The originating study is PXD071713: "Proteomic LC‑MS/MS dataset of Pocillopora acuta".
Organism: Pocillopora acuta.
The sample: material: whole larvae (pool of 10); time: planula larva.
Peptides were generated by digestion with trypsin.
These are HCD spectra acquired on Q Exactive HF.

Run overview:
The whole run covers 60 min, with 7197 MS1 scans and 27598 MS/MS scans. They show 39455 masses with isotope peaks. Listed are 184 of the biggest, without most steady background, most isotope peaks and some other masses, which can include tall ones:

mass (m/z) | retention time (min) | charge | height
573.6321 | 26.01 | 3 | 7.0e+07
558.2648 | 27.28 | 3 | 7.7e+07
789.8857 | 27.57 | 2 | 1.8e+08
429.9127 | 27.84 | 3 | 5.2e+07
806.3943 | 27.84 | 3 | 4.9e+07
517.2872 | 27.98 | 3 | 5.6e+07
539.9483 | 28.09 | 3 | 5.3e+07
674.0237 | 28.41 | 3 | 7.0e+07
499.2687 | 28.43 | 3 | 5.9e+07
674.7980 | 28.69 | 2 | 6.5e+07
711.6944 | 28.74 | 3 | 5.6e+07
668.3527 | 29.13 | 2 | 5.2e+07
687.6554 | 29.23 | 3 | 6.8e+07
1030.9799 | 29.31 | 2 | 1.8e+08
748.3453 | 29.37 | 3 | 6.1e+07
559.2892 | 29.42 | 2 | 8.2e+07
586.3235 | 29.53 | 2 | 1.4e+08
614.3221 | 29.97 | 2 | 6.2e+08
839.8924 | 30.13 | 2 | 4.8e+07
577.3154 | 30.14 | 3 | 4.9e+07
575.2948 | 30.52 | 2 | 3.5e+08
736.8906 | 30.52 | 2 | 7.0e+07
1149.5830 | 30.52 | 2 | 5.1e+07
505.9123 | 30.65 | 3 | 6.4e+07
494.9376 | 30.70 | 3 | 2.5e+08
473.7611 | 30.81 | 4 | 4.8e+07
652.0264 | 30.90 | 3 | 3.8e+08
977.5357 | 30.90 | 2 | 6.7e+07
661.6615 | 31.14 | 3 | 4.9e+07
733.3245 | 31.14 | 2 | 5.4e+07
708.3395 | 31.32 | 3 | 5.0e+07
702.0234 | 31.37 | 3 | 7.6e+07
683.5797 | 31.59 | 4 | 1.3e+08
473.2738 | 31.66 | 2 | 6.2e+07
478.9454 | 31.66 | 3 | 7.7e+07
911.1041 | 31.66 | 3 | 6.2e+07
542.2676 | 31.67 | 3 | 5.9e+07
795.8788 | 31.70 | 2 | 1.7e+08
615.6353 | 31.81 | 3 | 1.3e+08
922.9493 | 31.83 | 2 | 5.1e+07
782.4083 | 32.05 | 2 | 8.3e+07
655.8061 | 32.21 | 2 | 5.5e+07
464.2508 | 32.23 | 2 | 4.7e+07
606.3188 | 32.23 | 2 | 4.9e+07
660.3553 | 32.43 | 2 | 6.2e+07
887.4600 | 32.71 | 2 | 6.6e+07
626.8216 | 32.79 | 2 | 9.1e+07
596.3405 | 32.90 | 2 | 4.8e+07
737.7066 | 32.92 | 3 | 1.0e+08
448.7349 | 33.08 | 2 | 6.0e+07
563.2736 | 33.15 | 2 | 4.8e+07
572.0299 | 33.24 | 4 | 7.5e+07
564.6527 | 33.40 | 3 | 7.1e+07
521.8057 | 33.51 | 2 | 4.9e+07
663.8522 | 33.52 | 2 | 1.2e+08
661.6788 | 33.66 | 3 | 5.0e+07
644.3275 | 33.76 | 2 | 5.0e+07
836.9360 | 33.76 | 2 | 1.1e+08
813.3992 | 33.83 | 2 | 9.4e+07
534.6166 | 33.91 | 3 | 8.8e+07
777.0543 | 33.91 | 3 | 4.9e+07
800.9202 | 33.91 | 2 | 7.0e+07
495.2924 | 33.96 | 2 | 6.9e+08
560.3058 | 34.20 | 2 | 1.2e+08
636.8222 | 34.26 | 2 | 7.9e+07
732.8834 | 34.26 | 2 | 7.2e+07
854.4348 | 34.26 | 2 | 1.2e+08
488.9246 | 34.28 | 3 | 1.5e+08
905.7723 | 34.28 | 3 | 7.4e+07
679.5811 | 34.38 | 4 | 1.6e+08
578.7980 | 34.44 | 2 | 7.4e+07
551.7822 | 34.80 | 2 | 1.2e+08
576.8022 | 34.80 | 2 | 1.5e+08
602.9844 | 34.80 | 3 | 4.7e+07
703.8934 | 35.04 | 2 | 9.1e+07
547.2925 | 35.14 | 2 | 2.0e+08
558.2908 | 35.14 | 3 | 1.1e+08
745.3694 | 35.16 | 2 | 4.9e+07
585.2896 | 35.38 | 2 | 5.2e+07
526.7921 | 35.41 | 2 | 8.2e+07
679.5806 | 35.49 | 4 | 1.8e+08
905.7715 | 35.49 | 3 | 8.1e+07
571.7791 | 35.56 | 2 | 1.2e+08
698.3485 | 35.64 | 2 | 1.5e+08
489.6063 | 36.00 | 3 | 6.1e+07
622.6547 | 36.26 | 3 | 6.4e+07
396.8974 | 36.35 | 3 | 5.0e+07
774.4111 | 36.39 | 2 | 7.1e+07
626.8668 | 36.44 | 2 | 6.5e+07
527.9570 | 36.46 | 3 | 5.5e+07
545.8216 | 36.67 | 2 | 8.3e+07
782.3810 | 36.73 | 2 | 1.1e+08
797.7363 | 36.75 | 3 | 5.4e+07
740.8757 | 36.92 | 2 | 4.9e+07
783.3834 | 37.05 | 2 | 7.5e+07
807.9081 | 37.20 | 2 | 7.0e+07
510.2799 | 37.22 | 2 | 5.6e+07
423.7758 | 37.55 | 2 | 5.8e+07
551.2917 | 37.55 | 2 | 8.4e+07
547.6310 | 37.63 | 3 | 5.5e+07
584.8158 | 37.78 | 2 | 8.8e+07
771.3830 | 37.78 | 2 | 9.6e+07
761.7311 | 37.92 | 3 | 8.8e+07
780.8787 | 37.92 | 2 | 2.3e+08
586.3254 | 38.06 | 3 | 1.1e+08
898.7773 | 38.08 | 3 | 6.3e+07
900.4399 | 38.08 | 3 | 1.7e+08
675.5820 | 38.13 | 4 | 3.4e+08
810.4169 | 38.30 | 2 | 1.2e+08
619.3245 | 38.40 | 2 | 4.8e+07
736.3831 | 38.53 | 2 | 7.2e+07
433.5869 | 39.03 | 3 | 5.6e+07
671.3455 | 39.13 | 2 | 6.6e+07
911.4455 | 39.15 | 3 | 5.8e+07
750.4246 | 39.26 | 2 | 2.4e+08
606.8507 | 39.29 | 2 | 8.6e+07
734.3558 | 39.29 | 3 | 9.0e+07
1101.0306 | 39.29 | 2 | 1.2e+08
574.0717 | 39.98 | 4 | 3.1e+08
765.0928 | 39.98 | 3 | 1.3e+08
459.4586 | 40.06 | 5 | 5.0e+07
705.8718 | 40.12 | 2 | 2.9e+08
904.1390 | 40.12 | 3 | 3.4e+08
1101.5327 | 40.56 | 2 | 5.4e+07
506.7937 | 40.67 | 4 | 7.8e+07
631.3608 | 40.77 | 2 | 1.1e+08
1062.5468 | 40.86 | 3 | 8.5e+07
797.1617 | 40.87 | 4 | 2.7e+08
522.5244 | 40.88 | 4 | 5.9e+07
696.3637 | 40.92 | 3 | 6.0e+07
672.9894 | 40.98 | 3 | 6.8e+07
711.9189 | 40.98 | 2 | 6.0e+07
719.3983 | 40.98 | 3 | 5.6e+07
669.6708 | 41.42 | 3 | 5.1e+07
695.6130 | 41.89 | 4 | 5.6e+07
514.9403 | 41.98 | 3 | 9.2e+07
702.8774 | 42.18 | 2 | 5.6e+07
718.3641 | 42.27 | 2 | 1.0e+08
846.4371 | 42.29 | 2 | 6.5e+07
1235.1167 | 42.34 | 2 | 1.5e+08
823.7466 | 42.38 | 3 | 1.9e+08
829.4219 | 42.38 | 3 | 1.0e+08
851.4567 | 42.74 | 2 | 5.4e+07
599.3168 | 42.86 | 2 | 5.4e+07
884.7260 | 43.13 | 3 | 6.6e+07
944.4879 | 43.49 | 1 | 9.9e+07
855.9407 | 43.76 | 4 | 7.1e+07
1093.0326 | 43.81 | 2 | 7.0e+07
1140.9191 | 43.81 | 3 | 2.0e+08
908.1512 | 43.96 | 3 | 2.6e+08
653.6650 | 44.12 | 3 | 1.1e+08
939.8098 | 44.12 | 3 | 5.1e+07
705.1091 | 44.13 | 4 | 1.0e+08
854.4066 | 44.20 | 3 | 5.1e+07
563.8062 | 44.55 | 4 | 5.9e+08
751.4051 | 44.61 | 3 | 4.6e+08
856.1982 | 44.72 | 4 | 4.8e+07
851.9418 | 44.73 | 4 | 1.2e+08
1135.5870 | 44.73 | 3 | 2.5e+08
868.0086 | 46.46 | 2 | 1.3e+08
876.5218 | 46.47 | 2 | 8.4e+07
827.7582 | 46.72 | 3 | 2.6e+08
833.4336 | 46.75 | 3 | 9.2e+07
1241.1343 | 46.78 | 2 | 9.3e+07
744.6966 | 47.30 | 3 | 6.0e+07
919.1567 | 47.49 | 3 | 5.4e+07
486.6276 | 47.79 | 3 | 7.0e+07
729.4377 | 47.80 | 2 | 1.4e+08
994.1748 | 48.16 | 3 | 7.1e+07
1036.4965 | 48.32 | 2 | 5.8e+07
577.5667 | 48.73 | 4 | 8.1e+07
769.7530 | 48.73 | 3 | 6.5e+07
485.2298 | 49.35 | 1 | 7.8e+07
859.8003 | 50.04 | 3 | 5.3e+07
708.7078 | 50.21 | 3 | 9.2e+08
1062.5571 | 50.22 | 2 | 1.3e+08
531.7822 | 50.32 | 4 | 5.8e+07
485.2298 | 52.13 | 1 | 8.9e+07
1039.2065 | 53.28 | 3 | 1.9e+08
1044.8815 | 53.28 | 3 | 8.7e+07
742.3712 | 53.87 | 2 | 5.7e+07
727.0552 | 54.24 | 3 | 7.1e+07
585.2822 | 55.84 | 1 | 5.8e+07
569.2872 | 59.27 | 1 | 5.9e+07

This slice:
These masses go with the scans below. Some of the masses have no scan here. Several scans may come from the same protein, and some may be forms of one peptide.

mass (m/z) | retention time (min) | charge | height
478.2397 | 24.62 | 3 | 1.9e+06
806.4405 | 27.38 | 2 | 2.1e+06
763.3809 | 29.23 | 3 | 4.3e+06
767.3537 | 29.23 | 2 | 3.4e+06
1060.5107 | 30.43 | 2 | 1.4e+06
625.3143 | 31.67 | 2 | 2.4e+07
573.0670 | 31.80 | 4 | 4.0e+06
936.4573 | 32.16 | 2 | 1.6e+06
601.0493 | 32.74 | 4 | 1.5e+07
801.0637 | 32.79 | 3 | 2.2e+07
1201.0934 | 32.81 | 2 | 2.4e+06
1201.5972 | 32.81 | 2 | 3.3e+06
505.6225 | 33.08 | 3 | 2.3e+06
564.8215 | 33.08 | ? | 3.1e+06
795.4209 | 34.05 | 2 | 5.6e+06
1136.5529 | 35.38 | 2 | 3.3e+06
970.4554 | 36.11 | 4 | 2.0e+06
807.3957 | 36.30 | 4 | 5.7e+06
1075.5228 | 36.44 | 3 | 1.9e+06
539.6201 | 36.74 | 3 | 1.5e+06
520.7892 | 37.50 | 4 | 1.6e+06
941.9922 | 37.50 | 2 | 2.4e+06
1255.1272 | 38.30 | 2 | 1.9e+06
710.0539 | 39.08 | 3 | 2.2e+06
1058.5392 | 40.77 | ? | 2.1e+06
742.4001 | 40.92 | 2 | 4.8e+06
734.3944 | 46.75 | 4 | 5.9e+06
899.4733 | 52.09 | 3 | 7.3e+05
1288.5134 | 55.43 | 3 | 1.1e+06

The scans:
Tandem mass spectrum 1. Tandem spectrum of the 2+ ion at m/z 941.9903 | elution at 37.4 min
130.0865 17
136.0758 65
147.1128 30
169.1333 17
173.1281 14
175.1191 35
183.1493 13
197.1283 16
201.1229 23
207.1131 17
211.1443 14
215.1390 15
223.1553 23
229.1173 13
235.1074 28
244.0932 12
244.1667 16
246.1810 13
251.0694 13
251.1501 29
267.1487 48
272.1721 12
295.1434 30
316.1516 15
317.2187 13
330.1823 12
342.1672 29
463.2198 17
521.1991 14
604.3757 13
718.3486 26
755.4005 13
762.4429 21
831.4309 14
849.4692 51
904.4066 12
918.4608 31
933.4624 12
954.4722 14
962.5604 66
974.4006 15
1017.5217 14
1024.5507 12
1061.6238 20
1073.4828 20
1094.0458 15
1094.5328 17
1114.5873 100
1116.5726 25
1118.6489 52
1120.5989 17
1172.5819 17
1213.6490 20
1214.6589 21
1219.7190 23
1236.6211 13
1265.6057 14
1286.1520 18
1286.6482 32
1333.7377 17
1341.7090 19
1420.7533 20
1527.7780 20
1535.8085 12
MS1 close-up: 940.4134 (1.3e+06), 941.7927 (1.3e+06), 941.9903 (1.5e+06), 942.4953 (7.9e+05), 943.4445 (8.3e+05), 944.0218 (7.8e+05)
Leading candidate: FSLDSNTGVLSSASSLAVK
Confidence in the match: confident
Close rivals: nothing close
Ions assigned: 147.11 (y1), 246.18 (y2), 317.22 (y3), 604.38 (y6), 762.44 (y8), 849.47 (y9), 962.56 (y10), 1061.62 (y11), 1118.65 (y12), 1333.74 (y14), 1420.75 (y15), 1535.81 (y16), 235.11 (b2), 463.22 (b4), 130.09 (y1-NH3), 330.18 (b3-H2O), 904.41 (b9-NH3), 207.11 (a2), 933.46 (p-NH3++), 316.15 (int. SLD)

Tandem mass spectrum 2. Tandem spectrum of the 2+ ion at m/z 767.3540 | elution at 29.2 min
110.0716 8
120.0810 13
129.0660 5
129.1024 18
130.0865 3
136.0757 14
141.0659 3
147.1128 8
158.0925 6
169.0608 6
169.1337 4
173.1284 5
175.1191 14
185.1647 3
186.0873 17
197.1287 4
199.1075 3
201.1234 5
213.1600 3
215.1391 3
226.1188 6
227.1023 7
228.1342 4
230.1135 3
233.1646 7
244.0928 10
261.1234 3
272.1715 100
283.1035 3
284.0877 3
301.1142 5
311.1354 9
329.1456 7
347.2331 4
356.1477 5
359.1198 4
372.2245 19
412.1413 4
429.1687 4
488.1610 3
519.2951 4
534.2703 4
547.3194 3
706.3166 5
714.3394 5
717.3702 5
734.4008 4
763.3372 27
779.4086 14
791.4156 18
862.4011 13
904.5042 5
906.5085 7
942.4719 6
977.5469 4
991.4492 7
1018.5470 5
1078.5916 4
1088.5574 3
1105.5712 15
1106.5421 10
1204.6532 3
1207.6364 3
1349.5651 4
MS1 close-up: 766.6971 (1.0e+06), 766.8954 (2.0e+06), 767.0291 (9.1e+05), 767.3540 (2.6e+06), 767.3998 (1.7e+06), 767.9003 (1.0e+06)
Leading candidate: NANEYYPYFPQK
Confidence in the match: confident
Close rivals: nothing close
Ions assigned: 147.11 (y1), 372.22 (y3), 519.30 (y4), 779.41 (y6), 942.47 (y7), 186.09 (b2), 429.17 (b4), 129.10 (y1-H2O), 130.09 (y1-NH3), 169.06 (b2-NH3), 283.10 (b3-NH3), 158.09 (a2), 120.08 (immonium F), 136.08 (immonium Y)
Further peaks fit a co-eluting peptide: VPEETAGGFNAITVK/2 at m/z 766.90, with 197.13 (b2), 906.51 (y9), 977.55 (y10), 1078.59 (y11), 1207.64 (y12)

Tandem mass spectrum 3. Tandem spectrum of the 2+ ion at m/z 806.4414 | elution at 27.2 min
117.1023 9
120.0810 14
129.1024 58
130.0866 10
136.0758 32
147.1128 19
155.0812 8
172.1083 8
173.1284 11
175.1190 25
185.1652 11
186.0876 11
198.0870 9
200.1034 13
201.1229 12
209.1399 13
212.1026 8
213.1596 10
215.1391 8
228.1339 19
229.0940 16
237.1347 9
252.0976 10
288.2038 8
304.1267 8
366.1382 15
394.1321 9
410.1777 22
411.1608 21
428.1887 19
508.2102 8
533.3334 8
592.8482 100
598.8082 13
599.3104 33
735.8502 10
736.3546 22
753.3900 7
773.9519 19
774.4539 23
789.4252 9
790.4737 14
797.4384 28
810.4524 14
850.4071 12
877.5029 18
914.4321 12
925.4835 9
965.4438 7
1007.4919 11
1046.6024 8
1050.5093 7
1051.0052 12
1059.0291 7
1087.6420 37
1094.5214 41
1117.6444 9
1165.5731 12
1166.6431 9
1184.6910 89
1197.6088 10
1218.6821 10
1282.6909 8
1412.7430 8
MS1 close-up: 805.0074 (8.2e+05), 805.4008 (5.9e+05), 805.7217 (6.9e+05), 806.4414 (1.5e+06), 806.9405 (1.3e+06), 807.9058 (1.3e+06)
Leading candidate: QAGGNPPLSGTVTATIK
Confidence in the match: probable
Close rivals: nothing close
Ions assigned: 147.11 (y1), 533.33 (y5), 790.47 (y8), 877.50 (y9), 1087.64 (y11), 1184.69 (y12), 592.85 (y12++), 200.10 (b2), 428.19 (b5), 129.10 (y1-H2O), 130.09 (y1-NH3), 410.18 (b5-H2O), 411.16 (b5-NH3), 508.21 (b6-NH3), 172.11 (a2), 797.44 (p-H2O++), 186.09 (int. AGG), 229.09 (int. GGN)

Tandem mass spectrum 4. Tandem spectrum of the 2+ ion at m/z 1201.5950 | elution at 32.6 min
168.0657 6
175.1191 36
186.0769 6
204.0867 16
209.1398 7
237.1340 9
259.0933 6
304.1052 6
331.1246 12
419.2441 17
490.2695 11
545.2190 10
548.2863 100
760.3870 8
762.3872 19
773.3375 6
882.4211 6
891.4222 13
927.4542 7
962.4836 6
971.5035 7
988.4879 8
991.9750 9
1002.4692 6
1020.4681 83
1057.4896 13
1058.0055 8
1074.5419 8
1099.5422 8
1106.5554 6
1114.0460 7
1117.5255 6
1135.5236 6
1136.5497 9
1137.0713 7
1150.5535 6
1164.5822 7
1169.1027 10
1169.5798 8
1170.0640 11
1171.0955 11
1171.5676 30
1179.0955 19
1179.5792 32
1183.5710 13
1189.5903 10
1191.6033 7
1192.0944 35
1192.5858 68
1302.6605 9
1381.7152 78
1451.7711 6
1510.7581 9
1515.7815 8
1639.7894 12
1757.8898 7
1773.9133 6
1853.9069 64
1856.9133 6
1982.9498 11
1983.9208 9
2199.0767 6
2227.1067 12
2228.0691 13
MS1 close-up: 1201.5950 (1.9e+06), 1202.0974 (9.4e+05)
Leading candidate: TNDVDVEINVIDINDNKPVM[+15.9949]K selected as M+1
Confidence in the match: probable
Close rivals: nothing close
Ions assigned: 490.27 (y4), 1074.54 (y9), 1189.59 (y10), 1302.66 (y11), 1515.78 (y13), 1757.89 (y15), 1150.55 (y20++), 331.12 (b3), 545.22 (b5), 773.34 (b7), 1099.54 (b10), 1171.57 (y10-H2O), 1169.10 (p-CH4SO++), 1192.09 (p-H2O++), 1192.59 (p-NH3++)

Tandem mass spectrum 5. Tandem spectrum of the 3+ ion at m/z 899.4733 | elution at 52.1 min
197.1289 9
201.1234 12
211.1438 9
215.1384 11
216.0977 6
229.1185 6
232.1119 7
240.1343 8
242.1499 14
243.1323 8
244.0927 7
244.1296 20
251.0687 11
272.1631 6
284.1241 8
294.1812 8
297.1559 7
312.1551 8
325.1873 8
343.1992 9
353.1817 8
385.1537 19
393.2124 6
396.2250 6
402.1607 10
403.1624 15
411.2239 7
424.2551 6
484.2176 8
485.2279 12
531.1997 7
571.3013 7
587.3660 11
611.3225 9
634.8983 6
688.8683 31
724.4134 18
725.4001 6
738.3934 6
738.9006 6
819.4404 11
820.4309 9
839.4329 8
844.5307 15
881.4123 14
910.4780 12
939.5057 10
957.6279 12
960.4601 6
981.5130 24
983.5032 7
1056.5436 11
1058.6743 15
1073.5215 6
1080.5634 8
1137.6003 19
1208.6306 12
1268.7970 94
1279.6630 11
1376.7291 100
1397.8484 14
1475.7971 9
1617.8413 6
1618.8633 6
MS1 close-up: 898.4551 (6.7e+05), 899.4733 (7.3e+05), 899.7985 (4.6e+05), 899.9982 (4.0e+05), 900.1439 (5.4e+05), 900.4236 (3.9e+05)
Leading candidate: GTPPLEASVAVSIAIVDQNDEPPVFK selected as M+3
Confidence in the match: possible
Close rivals: nothing close
Ions assigned: 294.18 (y2), 197.13 (y3++), 1073.52 (y9), 353.18 (b4), 325.19 (a4)

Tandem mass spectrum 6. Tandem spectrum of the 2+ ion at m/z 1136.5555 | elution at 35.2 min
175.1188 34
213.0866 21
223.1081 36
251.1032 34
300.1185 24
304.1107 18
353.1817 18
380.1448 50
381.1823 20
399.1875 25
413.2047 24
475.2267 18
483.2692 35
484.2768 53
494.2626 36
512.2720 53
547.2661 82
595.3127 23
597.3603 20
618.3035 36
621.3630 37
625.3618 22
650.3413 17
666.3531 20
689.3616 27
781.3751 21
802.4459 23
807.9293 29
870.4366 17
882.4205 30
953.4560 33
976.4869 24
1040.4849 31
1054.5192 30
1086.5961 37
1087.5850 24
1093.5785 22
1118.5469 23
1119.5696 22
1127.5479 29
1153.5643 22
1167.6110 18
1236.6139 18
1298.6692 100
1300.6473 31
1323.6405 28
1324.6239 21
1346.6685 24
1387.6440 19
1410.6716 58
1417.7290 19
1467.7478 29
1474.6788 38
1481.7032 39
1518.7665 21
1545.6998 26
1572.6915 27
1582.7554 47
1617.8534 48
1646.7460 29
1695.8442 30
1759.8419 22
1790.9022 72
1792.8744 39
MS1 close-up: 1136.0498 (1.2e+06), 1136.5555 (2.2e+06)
Leading candidate: LSAFDGDVGDKITYTLSENAR
Confidence in the match: probable
Close rivals: nothing close
Ions assigned: 175.12 (y1), 689.36 (y6), 953.46 (y8), 1054.52 (y9), 1167.61 (y10), 1467.75 (y13), 1040.48 (b20-H2O++), 1127.55 (p-H2O++)

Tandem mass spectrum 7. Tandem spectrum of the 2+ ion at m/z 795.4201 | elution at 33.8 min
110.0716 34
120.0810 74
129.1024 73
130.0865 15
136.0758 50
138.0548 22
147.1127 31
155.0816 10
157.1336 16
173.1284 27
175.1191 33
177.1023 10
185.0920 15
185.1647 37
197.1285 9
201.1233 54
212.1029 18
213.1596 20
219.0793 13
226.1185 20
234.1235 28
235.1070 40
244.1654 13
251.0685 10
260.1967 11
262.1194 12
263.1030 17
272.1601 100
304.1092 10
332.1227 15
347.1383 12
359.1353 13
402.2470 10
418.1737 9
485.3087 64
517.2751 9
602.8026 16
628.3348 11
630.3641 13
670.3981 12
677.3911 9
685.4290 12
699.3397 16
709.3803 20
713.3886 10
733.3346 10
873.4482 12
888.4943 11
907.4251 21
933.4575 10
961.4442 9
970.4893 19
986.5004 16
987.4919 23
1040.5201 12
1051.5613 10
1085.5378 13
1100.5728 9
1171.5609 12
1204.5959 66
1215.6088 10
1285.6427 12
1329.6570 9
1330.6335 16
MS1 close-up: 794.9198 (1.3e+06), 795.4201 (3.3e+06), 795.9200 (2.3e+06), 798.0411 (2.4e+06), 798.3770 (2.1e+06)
Leading candidate: TAPNM[+15.9949]FQVTVPQLK
Confidence in the match: probable
Close rivals: nothing close
Ions assigned: 147.11 (y1), 260.20 (y2), 485.31 (y4), 685.43 (y6), 709.38 (y12++), 129.10 (y1-H2O), 130.09 (y1-NH3), 155.08 (b2-H2O), 120.08 (immonium F)

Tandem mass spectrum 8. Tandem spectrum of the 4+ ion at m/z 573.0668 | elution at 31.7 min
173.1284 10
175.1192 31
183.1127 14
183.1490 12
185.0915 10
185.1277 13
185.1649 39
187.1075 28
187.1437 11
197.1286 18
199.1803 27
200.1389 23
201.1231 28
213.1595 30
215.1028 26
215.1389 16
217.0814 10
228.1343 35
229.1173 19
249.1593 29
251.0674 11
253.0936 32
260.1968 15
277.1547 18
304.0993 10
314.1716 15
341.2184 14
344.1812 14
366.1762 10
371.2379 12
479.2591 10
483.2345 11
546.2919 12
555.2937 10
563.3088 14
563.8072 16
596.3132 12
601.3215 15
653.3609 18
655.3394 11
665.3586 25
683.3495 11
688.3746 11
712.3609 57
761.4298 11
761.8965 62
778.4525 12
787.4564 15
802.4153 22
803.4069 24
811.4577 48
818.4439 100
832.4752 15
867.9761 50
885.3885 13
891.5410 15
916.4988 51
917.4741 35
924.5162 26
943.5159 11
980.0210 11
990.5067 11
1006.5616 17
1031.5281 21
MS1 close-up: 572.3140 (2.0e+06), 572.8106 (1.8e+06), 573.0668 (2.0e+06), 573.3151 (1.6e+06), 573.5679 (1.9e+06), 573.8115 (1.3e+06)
Leading candidate: VDVQLVLVNYRPEQQHPVR
Confidence in the match: confident
Close rivals: nothing close
Ions assigned: 175.12 (y1), 371.24 (y3), 990.51 (y8), 655.34 (y10++), 712.36 (y11++), 761.90 (y12++), 818.44 (y13++), 867.98 (y14++), 924.52 (y15++), 215.10 (b2), 314.17 (b3), 980.02 (y16-NH3++), 187.11 (a2), 341.22 (int. VQL)

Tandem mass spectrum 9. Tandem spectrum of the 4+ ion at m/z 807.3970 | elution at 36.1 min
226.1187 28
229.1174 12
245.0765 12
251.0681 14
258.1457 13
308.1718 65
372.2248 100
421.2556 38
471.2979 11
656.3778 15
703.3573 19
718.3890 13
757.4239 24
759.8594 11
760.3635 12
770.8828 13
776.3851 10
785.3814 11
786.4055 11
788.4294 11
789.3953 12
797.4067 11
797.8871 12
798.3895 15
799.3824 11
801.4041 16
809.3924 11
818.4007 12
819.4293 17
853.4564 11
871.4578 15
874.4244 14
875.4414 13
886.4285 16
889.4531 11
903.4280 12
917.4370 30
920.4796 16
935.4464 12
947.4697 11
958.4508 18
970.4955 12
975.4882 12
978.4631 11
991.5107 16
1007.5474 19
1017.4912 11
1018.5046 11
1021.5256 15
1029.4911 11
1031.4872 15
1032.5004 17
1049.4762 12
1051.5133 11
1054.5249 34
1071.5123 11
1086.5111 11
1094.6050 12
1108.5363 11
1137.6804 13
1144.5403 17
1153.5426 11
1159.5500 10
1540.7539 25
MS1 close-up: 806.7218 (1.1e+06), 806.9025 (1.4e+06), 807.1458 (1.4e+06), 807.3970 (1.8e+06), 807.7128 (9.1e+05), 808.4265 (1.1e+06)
Leading candidate: GHLLPAETYSFTDDHLASTFTYTNAVPQK selected as M+2
Confidence in the match: probable
Close rivals: nothing close
Ions assigned: 372.22 (y3), 471.30 (y4), 656.38 (y6), 757.42 (y7), 920.48 (y8), 1021.53 (y9), 935.45 (y25+++), 308.17 (b3), 421.26 (b4), 718.39 (b7), 819.43 (b8), 978.46 (b18++), 258.15 (y2-NH3), 1051.51 (b10-H2O)

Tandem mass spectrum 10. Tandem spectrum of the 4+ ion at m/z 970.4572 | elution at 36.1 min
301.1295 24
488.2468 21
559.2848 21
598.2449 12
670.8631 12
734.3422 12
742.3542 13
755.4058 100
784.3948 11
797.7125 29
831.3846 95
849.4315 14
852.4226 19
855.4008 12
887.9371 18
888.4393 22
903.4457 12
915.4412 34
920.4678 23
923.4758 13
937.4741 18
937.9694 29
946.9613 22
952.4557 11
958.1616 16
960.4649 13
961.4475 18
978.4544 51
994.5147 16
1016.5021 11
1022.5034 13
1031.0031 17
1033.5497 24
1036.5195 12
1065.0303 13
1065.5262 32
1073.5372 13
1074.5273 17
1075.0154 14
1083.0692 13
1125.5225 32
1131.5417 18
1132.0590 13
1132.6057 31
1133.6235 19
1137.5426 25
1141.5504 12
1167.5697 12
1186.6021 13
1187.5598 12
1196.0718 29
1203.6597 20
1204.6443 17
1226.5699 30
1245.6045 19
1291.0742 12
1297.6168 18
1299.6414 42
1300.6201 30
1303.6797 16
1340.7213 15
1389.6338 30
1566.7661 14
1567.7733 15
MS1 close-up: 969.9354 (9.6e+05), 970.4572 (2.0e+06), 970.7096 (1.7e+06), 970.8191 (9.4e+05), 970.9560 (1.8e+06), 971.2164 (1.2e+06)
Leading candidate: VNLEEGKDAGQPVHSFPSPASNEVYTFFPAQDADSK
Confidence in the match: probable
Close rivals: nothing close
Ions assigned: 831.38 (y8), 978.45 (y9), 1125.52 (y10), 1226.57 (y11), 1389.63 (y12), 1141.55 (b11), 903.45 (b17++), 946.96 (b18++), 1031.00 (b20++), 1074.53 (b21++), 1131.54 (b22++), 1196.07 (b23++), 797.71 (b23+++), 1245.60 (b24++), 1065.53 (b21-H2O++), 1187.56 (b23-NH3++), 598.24 (int. PAQDAD)

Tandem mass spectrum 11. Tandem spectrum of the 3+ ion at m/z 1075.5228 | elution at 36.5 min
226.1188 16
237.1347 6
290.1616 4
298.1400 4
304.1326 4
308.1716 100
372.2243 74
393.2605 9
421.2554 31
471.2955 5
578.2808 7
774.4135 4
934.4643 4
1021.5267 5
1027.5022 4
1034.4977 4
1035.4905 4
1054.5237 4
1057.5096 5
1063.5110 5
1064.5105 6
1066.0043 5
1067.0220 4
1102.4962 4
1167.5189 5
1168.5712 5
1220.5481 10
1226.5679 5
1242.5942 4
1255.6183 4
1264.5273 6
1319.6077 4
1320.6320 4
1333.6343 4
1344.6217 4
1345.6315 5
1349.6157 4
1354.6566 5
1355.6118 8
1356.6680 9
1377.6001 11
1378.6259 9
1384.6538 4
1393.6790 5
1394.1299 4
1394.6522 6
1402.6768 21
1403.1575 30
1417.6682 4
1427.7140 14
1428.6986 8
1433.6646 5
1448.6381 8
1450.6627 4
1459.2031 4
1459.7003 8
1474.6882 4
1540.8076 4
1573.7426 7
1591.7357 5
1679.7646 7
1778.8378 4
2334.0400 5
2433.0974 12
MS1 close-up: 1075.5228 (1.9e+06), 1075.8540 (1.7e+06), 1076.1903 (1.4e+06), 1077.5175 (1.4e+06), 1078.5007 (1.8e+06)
Leading candidate: GHLLPAETYSFTDDHLASTFTYTNAVPQK
Confidence in the match: probable
Close rivals: nothing close
Ions assigned: 372.22 (y3), 471.30 (y4), 1021.53 (y9), 1356.67 (y12), 1427.71 (y13), 1540.81 (y14), 1402.68 (y25++), 1459.20 (y26++), 308.17 (b3), 421.26 (b4), 1345.63 (y24-NH3++), 1394.13 (y25-NH3++), 1450.66 (y26-NH3++), 290.16 (b3-H2O), 393.26 (a4), 226.12 (int. PQ), 298.14 (int. PAE), 1459.70 (y26++ M+1)

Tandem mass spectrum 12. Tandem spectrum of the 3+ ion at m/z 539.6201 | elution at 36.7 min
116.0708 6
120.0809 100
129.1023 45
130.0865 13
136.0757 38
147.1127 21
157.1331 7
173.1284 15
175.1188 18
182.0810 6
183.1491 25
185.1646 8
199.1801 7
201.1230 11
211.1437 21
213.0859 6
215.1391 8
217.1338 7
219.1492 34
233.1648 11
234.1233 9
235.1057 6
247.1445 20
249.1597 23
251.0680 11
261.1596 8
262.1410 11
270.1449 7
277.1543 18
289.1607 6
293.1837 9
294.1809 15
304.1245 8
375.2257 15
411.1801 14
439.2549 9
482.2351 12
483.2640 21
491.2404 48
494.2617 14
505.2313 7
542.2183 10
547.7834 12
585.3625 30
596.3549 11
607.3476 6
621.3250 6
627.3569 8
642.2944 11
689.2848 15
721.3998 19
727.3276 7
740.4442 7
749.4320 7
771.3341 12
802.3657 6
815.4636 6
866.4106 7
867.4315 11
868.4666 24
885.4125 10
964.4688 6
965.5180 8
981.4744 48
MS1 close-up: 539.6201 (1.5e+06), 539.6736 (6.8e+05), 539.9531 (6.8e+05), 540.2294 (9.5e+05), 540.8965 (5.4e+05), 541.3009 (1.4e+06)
Leading candidate: VFIYLPLEHSENR
Confidence in the match: confident
Close rivals: nothing close
Ions assigned: 175.12 (y1), 289.16 (y2), 505.23 (y4), 642.29 (y5), 771.33 (y6), 981.47 (y8), 491.24 (y8++), 547.78 (y9++), 247.14 (b2), 866.41 (y7-H2O), 482.24 (y8-H2O++), 219.15 (a2), 120.08 (immonium F), 136.08 (immonium Y)

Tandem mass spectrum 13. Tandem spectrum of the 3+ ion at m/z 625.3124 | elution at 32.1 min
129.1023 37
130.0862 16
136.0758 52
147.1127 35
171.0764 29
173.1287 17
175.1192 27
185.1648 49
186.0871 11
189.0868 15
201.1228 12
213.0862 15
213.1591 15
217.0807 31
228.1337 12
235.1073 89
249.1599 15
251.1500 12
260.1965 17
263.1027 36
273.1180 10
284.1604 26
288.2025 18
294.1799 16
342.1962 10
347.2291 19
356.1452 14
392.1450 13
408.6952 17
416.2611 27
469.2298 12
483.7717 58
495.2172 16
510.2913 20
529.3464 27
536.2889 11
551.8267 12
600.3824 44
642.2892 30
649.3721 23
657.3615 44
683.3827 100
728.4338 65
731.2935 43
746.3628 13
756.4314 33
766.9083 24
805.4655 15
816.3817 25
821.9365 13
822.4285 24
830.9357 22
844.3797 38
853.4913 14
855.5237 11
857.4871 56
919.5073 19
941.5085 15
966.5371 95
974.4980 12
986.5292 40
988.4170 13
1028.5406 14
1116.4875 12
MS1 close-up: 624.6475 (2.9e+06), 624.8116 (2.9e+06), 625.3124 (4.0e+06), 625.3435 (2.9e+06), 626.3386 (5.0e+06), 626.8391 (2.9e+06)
Leading candidate: ADDRDTGLSGQVFYSLK selected as M+2
Confidence in the match: confident
Close rivals: nothing close
Ions assigned: 147.11 (y1), 260.20 (y2), 347.23 (y3), 510.29 (y4), 657.36 (y5), 756.43 (y6), 941.51 (y8), 1028.54 (y9), 731.29 (b7), 844.38 (b8), 1116.49 (b11), 129.10 (y1-H2O), 130.09 (y1-NH3), 816.38 (a8), 273.12 (int. SGQ), 136.08 (immonium Y)

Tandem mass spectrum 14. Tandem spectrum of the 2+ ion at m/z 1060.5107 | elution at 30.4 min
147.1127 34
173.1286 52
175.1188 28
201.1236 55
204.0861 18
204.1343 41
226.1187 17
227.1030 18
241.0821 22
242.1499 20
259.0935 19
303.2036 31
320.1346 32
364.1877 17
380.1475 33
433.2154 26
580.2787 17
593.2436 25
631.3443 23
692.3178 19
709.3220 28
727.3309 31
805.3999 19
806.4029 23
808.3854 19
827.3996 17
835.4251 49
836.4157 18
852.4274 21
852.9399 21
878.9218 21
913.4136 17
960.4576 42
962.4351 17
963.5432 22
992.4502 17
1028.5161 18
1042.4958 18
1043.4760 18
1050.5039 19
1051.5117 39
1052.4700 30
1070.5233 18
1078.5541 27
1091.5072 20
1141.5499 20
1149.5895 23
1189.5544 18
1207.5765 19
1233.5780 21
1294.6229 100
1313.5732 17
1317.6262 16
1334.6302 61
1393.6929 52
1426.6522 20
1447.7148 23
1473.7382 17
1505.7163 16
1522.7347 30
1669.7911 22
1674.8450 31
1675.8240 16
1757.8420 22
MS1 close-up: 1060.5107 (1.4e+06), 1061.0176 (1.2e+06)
Leading candidate: TVYSFEVSEDKGFAQEVGK
Confidence in the match: confident
Close rivals: nothing close
Ions assigned: 147.11 (y1), 204.13 (y2), 303.20 (y3), 631.34 (y6), 835.43 (y8), 963.54 (y9), 1078.55 (y10), 1207.58 (y11), 1294.62 (y12), 1393.69 (y13), 1522.73 (y14), 1669.79 (y15), 878.92 (y16++), 960.46 (y17++), 201.12 (b2), 364.19 (b3), 727.33 (b6), 913.41 (b8), 1505.72 (y14-NH3), 433.22 (b4-H2O), 580.28 (b5-H2O), 709.32 (b6-H2O), 808.39 (b7-H2O), 173.13 (a2), 1051.51 (p-H2O++)

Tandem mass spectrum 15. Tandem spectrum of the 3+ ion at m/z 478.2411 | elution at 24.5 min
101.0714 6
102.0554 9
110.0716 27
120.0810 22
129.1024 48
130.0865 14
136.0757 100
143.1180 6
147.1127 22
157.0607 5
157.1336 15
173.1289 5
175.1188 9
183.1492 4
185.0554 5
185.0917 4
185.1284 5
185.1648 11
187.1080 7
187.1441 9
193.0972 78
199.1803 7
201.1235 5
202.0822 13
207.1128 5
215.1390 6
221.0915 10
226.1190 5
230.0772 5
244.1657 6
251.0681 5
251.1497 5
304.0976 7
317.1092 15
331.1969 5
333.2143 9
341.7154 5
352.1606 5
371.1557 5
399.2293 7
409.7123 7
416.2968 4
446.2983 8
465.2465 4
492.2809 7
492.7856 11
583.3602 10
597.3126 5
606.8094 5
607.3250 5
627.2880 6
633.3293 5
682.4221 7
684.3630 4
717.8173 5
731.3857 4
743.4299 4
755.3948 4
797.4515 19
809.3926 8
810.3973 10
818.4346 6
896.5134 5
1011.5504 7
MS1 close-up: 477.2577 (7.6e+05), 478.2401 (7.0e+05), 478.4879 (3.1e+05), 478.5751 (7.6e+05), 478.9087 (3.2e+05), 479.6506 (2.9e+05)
Leading candidate: GYSNDVDVHISVK
Confidence in the match: confident
Close rivals: nothing close
Ions assigned: 147.11 (y1), 333.21 (y3), 446.30 (y4), 583.36 (y5), 682.42 (y6), 341.72 (y6++), 797.45 (y7), 399.23 (y7++), 896.51 (y8), 1011.55 (y9), 606.81 (y11++), 221.09 (b2), 129.10 (y1-H2O), 130.09 (y1-NH3), 215.14 (y4-NH3++), 193.10 (a2), 173.13 (int. IS-CO), 187.11 (int. SV), 201.12 (int. IS), 202.08 (int. SN), 230.08 (int. ND), 251.15 (int. HI), 317.11 (int. SND), 352.16 (int. DVH), 465.25 (int. DVHI), 110.07 (immonium H), 136.08 (immonium Y)

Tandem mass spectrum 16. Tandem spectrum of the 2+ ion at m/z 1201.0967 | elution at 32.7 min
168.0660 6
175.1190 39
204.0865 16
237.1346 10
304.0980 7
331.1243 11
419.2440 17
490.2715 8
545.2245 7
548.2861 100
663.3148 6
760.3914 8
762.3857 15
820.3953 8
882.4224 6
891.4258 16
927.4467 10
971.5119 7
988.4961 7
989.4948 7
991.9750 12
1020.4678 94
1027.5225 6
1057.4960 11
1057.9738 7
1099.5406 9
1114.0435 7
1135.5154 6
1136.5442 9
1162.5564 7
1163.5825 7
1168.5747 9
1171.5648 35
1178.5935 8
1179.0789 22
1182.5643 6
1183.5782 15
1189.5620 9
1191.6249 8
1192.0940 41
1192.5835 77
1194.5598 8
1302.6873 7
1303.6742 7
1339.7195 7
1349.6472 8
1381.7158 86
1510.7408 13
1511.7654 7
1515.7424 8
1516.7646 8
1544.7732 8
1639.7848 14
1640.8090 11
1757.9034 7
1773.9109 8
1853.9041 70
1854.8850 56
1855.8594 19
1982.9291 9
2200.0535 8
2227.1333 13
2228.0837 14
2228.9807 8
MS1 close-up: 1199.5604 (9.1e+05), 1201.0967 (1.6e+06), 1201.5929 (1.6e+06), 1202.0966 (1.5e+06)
Leading candidate: TNDVDVEINVIDINDNKPVM[+15.9949]K
Confidence in the match: probable
Close rivals: nothing close
Ions assigned: 490.27 (y4), 1302.69 (y11), 1757.90 (y15), 331.12 (b3), 545.22 (b5), 1099.54 (b10), 1171.56 (y10-H2O), 1027.52 (y18-NH3++), 1192.09 (p-H2O++), 1192.58 (p-NH3++)

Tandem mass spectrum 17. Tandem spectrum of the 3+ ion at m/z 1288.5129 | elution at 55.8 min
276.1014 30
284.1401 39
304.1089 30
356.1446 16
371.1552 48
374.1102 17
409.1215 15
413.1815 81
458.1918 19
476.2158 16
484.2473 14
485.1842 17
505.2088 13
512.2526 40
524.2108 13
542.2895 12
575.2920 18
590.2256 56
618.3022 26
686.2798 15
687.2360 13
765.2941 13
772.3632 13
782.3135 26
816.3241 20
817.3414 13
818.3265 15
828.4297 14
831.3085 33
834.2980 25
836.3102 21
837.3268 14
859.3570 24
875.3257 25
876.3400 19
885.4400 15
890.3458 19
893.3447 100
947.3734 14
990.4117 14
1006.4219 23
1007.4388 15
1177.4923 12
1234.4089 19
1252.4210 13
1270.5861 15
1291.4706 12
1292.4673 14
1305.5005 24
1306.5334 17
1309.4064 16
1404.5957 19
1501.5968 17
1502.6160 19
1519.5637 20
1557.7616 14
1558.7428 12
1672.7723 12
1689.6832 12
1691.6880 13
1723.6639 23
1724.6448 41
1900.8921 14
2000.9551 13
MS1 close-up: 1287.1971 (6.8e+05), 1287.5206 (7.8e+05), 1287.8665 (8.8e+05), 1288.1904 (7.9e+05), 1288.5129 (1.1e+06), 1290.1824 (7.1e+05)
Leading candidate: no confident match

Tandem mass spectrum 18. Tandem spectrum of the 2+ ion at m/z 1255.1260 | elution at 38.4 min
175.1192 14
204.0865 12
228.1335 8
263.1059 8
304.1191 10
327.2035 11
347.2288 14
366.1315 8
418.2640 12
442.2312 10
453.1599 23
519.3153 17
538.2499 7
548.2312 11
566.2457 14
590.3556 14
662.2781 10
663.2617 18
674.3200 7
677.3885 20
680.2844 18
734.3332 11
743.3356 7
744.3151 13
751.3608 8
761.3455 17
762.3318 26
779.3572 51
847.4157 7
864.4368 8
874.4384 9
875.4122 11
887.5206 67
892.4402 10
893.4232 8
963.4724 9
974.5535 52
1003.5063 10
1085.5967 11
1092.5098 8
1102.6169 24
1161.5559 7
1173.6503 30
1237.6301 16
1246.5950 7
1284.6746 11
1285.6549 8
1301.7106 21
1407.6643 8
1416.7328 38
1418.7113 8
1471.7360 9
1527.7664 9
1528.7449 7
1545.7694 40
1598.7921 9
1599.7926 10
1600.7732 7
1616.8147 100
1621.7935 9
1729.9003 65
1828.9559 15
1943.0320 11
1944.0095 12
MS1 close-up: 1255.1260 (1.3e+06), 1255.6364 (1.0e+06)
Leading candidate: no reliable match

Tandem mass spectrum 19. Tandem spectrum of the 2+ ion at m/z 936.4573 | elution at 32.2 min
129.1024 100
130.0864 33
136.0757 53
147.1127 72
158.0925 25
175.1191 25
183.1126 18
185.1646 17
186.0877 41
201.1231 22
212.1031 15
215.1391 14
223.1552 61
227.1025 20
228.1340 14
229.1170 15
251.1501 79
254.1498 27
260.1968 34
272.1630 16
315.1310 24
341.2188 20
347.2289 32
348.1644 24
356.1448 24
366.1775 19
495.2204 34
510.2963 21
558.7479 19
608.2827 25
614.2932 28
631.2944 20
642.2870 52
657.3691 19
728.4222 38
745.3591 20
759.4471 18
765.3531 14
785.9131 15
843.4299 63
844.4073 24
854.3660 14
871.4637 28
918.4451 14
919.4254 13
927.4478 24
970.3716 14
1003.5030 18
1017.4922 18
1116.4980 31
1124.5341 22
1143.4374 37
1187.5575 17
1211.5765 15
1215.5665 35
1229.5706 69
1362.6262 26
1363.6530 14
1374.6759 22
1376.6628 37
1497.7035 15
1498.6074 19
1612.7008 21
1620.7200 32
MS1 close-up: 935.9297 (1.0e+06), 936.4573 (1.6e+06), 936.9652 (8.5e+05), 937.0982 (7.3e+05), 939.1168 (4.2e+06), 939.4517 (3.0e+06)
Leading candidate: ADDRDTGLSGQVFYSLK
Confidence in the match: confident
Close rivals: nothing close
Ions assigned: 147.11 (y1), 260.20 (y2), 347.23 (y3), 510.30 (y4), 657.37 (y5), 785.91 (y14++), 843.43 (y15++), 1116.50 (b11), 558.75 (b11++), 1215.57 (b12), 608.28 (b12++), 1362.63 (b13), 1612.70 (b15), 129.10 (y1-H2O), 130.09 (y1-NH3), 1187.56 (a12), 927.45 (p-H2O++), 136.08 (immonium Y)

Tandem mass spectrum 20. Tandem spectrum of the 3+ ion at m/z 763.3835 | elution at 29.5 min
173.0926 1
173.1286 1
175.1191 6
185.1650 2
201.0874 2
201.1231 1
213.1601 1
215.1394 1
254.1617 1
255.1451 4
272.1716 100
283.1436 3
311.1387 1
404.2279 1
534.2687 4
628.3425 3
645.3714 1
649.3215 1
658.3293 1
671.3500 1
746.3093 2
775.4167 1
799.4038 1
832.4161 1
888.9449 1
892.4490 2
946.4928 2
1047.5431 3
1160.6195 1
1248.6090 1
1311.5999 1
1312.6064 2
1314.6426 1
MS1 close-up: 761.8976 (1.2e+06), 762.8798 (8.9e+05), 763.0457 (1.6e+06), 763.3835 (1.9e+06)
Leading candidate: YFSINSETGQITTANEKLDR selected as M+1
Confidence in the match: probable
Close rivals: nothing close
Ions assigned: 175.12 (y1), 946.49 (y8), 1047.54 (y9), 1160.62 (y10), 888.94 (y16++), 311.14 (b2), 283.14 (a2)

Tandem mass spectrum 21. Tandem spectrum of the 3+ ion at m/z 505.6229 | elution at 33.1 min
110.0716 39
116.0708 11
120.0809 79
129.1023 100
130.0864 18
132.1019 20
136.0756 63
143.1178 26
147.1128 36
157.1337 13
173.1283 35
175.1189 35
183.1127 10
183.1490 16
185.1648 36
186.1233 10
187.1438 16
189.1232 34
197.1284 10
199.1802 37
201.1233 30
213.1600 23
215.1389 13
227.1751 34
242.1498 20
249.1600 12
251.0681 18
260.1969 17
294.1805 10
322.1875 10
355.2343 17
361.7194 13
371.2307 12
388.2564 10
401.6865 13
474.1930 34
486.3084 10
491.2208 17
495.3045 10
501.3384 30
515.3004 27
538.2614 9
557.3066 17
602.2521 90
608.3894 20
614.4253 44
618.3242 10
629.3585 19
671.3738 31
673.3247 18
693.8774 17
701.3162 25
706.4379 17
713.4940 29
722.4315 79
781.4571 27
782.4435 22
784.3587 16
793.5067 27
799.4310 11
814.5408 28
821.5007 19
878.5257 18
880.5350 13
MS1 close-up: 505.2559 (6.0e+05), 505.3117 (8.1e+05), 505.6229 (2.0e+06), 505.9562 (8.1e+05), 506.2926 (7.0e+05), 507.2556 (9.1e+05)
Leading candidate: DRSDQVTVILQIK
Confidence in the match: confident
Close rivals: nothing close
Ions assigned: 147.11 (y1), 260.20 (y2), 388.26 (y3), 501.34 (y4), 614.43 (y5), 713.49 (y6), 814.54 (y7), 474.19 (b4), 602.25 (b5), 701.32 (b6), 401.69 (b7++), 129.10 (y1-H2O), 130.09 (y1-NH3), 371.23 (y3-NH3), 784.36 (b7-H2O), 673.32 (a6), 355.23 (int. ILQ)

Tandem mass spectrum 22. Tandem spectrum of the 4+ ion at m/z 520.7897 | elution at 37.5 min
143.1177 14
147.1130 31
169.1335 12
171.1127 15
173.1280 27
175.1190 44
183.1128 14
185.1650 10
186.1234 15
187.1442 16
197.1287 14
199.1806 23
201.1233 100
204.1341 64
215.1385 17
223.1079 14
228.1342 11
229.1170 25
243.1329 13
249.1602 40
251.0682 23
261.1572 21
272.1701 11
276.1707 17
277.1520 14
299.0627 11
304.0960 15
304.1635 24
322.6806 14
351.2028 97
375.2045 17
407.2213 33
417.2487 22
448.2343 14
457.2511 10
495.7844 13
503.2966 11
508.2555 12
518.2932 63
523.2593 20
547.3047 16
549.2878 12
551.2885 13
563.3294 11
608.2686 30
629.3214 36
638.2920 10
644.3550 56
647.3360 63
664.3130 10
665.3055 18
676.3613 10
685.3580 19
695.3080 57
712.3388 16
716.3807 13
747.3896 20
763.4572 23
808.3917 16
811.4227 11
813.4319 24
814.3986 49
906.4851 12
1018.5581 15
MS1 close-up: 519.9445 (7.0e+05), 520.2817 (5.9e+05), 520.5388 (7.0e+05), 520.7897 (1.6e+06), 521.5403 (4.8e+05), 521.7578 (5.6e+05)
Leading candidate: FKIDKDTGLVTTLETLER selected as M+1
Confidence in the match: probable
Close rivals: nothing close
Ions assigned: 175.12 (y1), 304.16 (y2), 417.25 (y3), 518.29 (y4), 647.34 (y5), 276.17 (b2), 1018.56 (b9), 629.32 (y5-H2O), 186.12 (b3-H2O++)

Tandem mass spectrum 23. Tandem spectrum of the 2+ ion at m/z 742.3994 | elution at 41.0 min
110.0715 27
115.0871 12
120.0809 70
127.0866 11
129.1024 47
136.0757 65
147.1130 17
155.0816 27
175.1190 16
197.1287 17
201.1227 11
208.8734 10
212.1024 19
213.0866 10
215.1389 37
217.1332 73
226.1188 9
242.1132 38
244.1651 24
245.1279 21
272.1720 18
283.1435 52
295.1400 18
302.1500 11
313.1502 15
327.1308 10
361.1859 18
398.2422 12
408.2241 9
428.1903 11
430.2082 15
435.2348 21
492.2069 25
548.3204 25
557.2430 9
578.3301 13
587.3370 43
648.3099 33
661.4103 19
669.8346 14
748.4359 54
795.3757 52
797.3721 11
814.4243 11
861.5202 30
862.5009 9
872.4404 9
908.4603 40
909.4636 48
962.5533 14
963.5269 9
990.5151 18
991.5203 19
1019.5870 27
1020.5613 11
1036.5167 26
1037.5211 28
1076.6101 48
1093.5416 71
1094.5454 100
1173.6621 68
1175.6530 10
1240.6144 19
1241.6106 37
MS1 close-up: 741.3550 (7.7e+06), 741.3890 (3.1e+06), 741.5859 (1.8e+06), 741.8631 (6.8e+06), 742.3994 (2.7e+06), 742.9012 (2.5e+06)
Leading candidate: YFPGGTLSIIYPR
Confidence in the match: confident
Close rivals: nothing close
Ions assigned: 175.12 (y1), 272.17 (y2), 435.23 (y3), 548.32 (y4), 661.41 (y5), 748.44 (y6), 861.52 (y7), 1019.59 (y9), 1076.61 (y10), 1173.66 (y11), 587.34 (y11++), 578.33 (y11-H2O++), 283.14 (a2), 212.10 (int. PGG), 302.15 (int. FPG), 313.15 (int. PGGT), 120.08 (immonium F), 136.08 (immonium Y)

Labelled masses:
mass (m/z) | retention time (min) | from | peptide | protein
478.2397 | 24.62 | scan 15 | GYSNDVDVHISVK | Uncharacterized protein (A0AAU9VZM7)
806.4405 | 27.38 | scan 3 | QAGGNPPLSGTVTATIK | Uncharacterized protein (A0AAU9VZM7)
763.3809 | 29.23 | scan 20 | YFSINSETGQITTANEKLDR selected as M+1 | Uncharacterized protein (A0AAU9VZM7)
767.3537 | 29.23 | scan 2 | NANEYYPYFPQK | Uncharacterized protein (A0AAU9VZM7)
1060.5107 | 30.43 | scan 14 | TVYSFEVSEDKGFAQEVGK | Uncharacterized protein (A0AAU9VZM7)
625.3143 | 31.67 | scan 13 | ADDRDTGLSGQVFYSLK selected as M+2 | Uncharacterized protein (A0AAU9VZM7)
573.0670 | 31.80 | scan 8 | VDVQLVLVNYRPEQQHPVR | Uncharacterized protein (A0AAU9VZM7)
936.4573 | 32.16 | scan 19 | ADDRDTGLSGQVFYSLK | Uncharacterized protein (A0AAU9VZM7)
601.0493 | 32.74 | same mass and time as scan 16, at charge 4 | TNDVDVEINVIDINDNKPVM[+15.9949]K | Uncharacterized protein (A0AAU9VZM7)
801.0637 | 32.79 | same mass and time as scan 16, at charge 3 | TNDVDVEINVIDINDNKPVM[+15.9949]K | Uncharacterized protein (A0AAU9VZM7)
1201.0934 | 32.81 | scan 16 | TNDVDVEINVIDINDNKPVM[+15.9949]K | Uncharacterized protein (A0AAU9VZM7)
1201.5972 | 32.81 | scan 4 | TNDVDVEINVIDINDNKPVM[+15.9949]K selected as M+1 | Uncharacterized protein (A0AAU9VZM7)
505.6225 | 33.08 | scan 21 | DRSDQVTVILQIK | Uncharacterized protein (A0AAU9VZM7)
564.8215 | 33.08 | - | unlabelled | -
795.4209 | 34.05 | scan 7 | TAPNM[+15.9949]FQVTVPQLK | DNA/RNA non-specific endonuclease domain-containing protein (A0A3M6UZT5)
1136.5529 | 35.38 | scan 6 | LSAFDGDVGDKITYTLSENAR | Uncharacterized protein (A0AAU9VZM7)
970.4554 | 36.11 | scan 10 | VNLEEGKDAGQPVHSFPSPASNEVYTFFPAQDADSK | Uncharacterized protein (A0AAU9VZM7)
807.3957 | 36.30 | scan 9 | GHLLPAETYSFTDDHLASTFTYTNAVPQK selected as M+2 | DNA/RNA non-specific endonuclease domain-containing protein (A0A3M6UZT5)
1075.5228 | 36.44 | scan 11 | GHLLPAETYSFTDDHLASTFTYTNAVPQK | DNA/RNA non-specific endonuclease domain-containing protein (A0A3M6UZT5)
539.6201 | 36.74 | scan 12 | VFIYLPLEHSENR | DUF924 domain-containing protein (A0A3M6U1K7)
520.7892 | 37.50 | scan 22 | FKIDKDTGLVTTLETLER selected as M+1 | Uncharacterized protein (A0AAU9VZM7)
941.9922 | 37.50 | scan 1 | FSLDSNTGVLSSASSLAVK | Uncharacterized protein (A0AAU9VZM7)
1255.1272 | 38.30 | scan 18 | unlabelled | -
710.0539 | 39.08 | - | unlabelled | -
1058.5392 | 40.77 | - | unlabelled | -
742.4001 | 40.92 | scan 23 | YFPGGTLSIIYPR | Uncharacterized protein (A0AAU9VZM7)
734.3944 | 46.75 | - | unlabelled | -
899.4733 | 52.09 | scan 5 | GTPPLEASVAVSIAIVDQNDEPPVFK selected as M+3 (uncertain) | Uncharacterized protein (A0AAU9VZM7), if the peptide is right
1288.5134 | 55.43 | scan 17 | unlabelled | -

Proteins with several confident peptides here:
- Scans 1, 2, 3, 4, 6, 8, 10, 13, 14, 15, 16, 19, 20, 21, 22 and 23: 14 peptides of Uncharacterized protein (PMEA_00028557, A0AAU9VZM7, Pocillopora meandrina). These scans cover residues 30-65, 941-959, 1298-1316, 1592-1604, 1638-1658, 1700-1718, 1737-1749, 1790-1810, 1988-2012, 2560-2576, 2792-2811, 2895-2912 and 2929-2945 of its 4492 residues. Scan 5 may belong here too.
- Scans 7, 9 and 11: 2 peptides of DNA/RNA non-specific endonuclease domain-containing protein (pdam_00009796, A0A3M6UZT5, Pocillopora damicornis). These scans cover residues 167-195 and 292-305 of its 345 residues.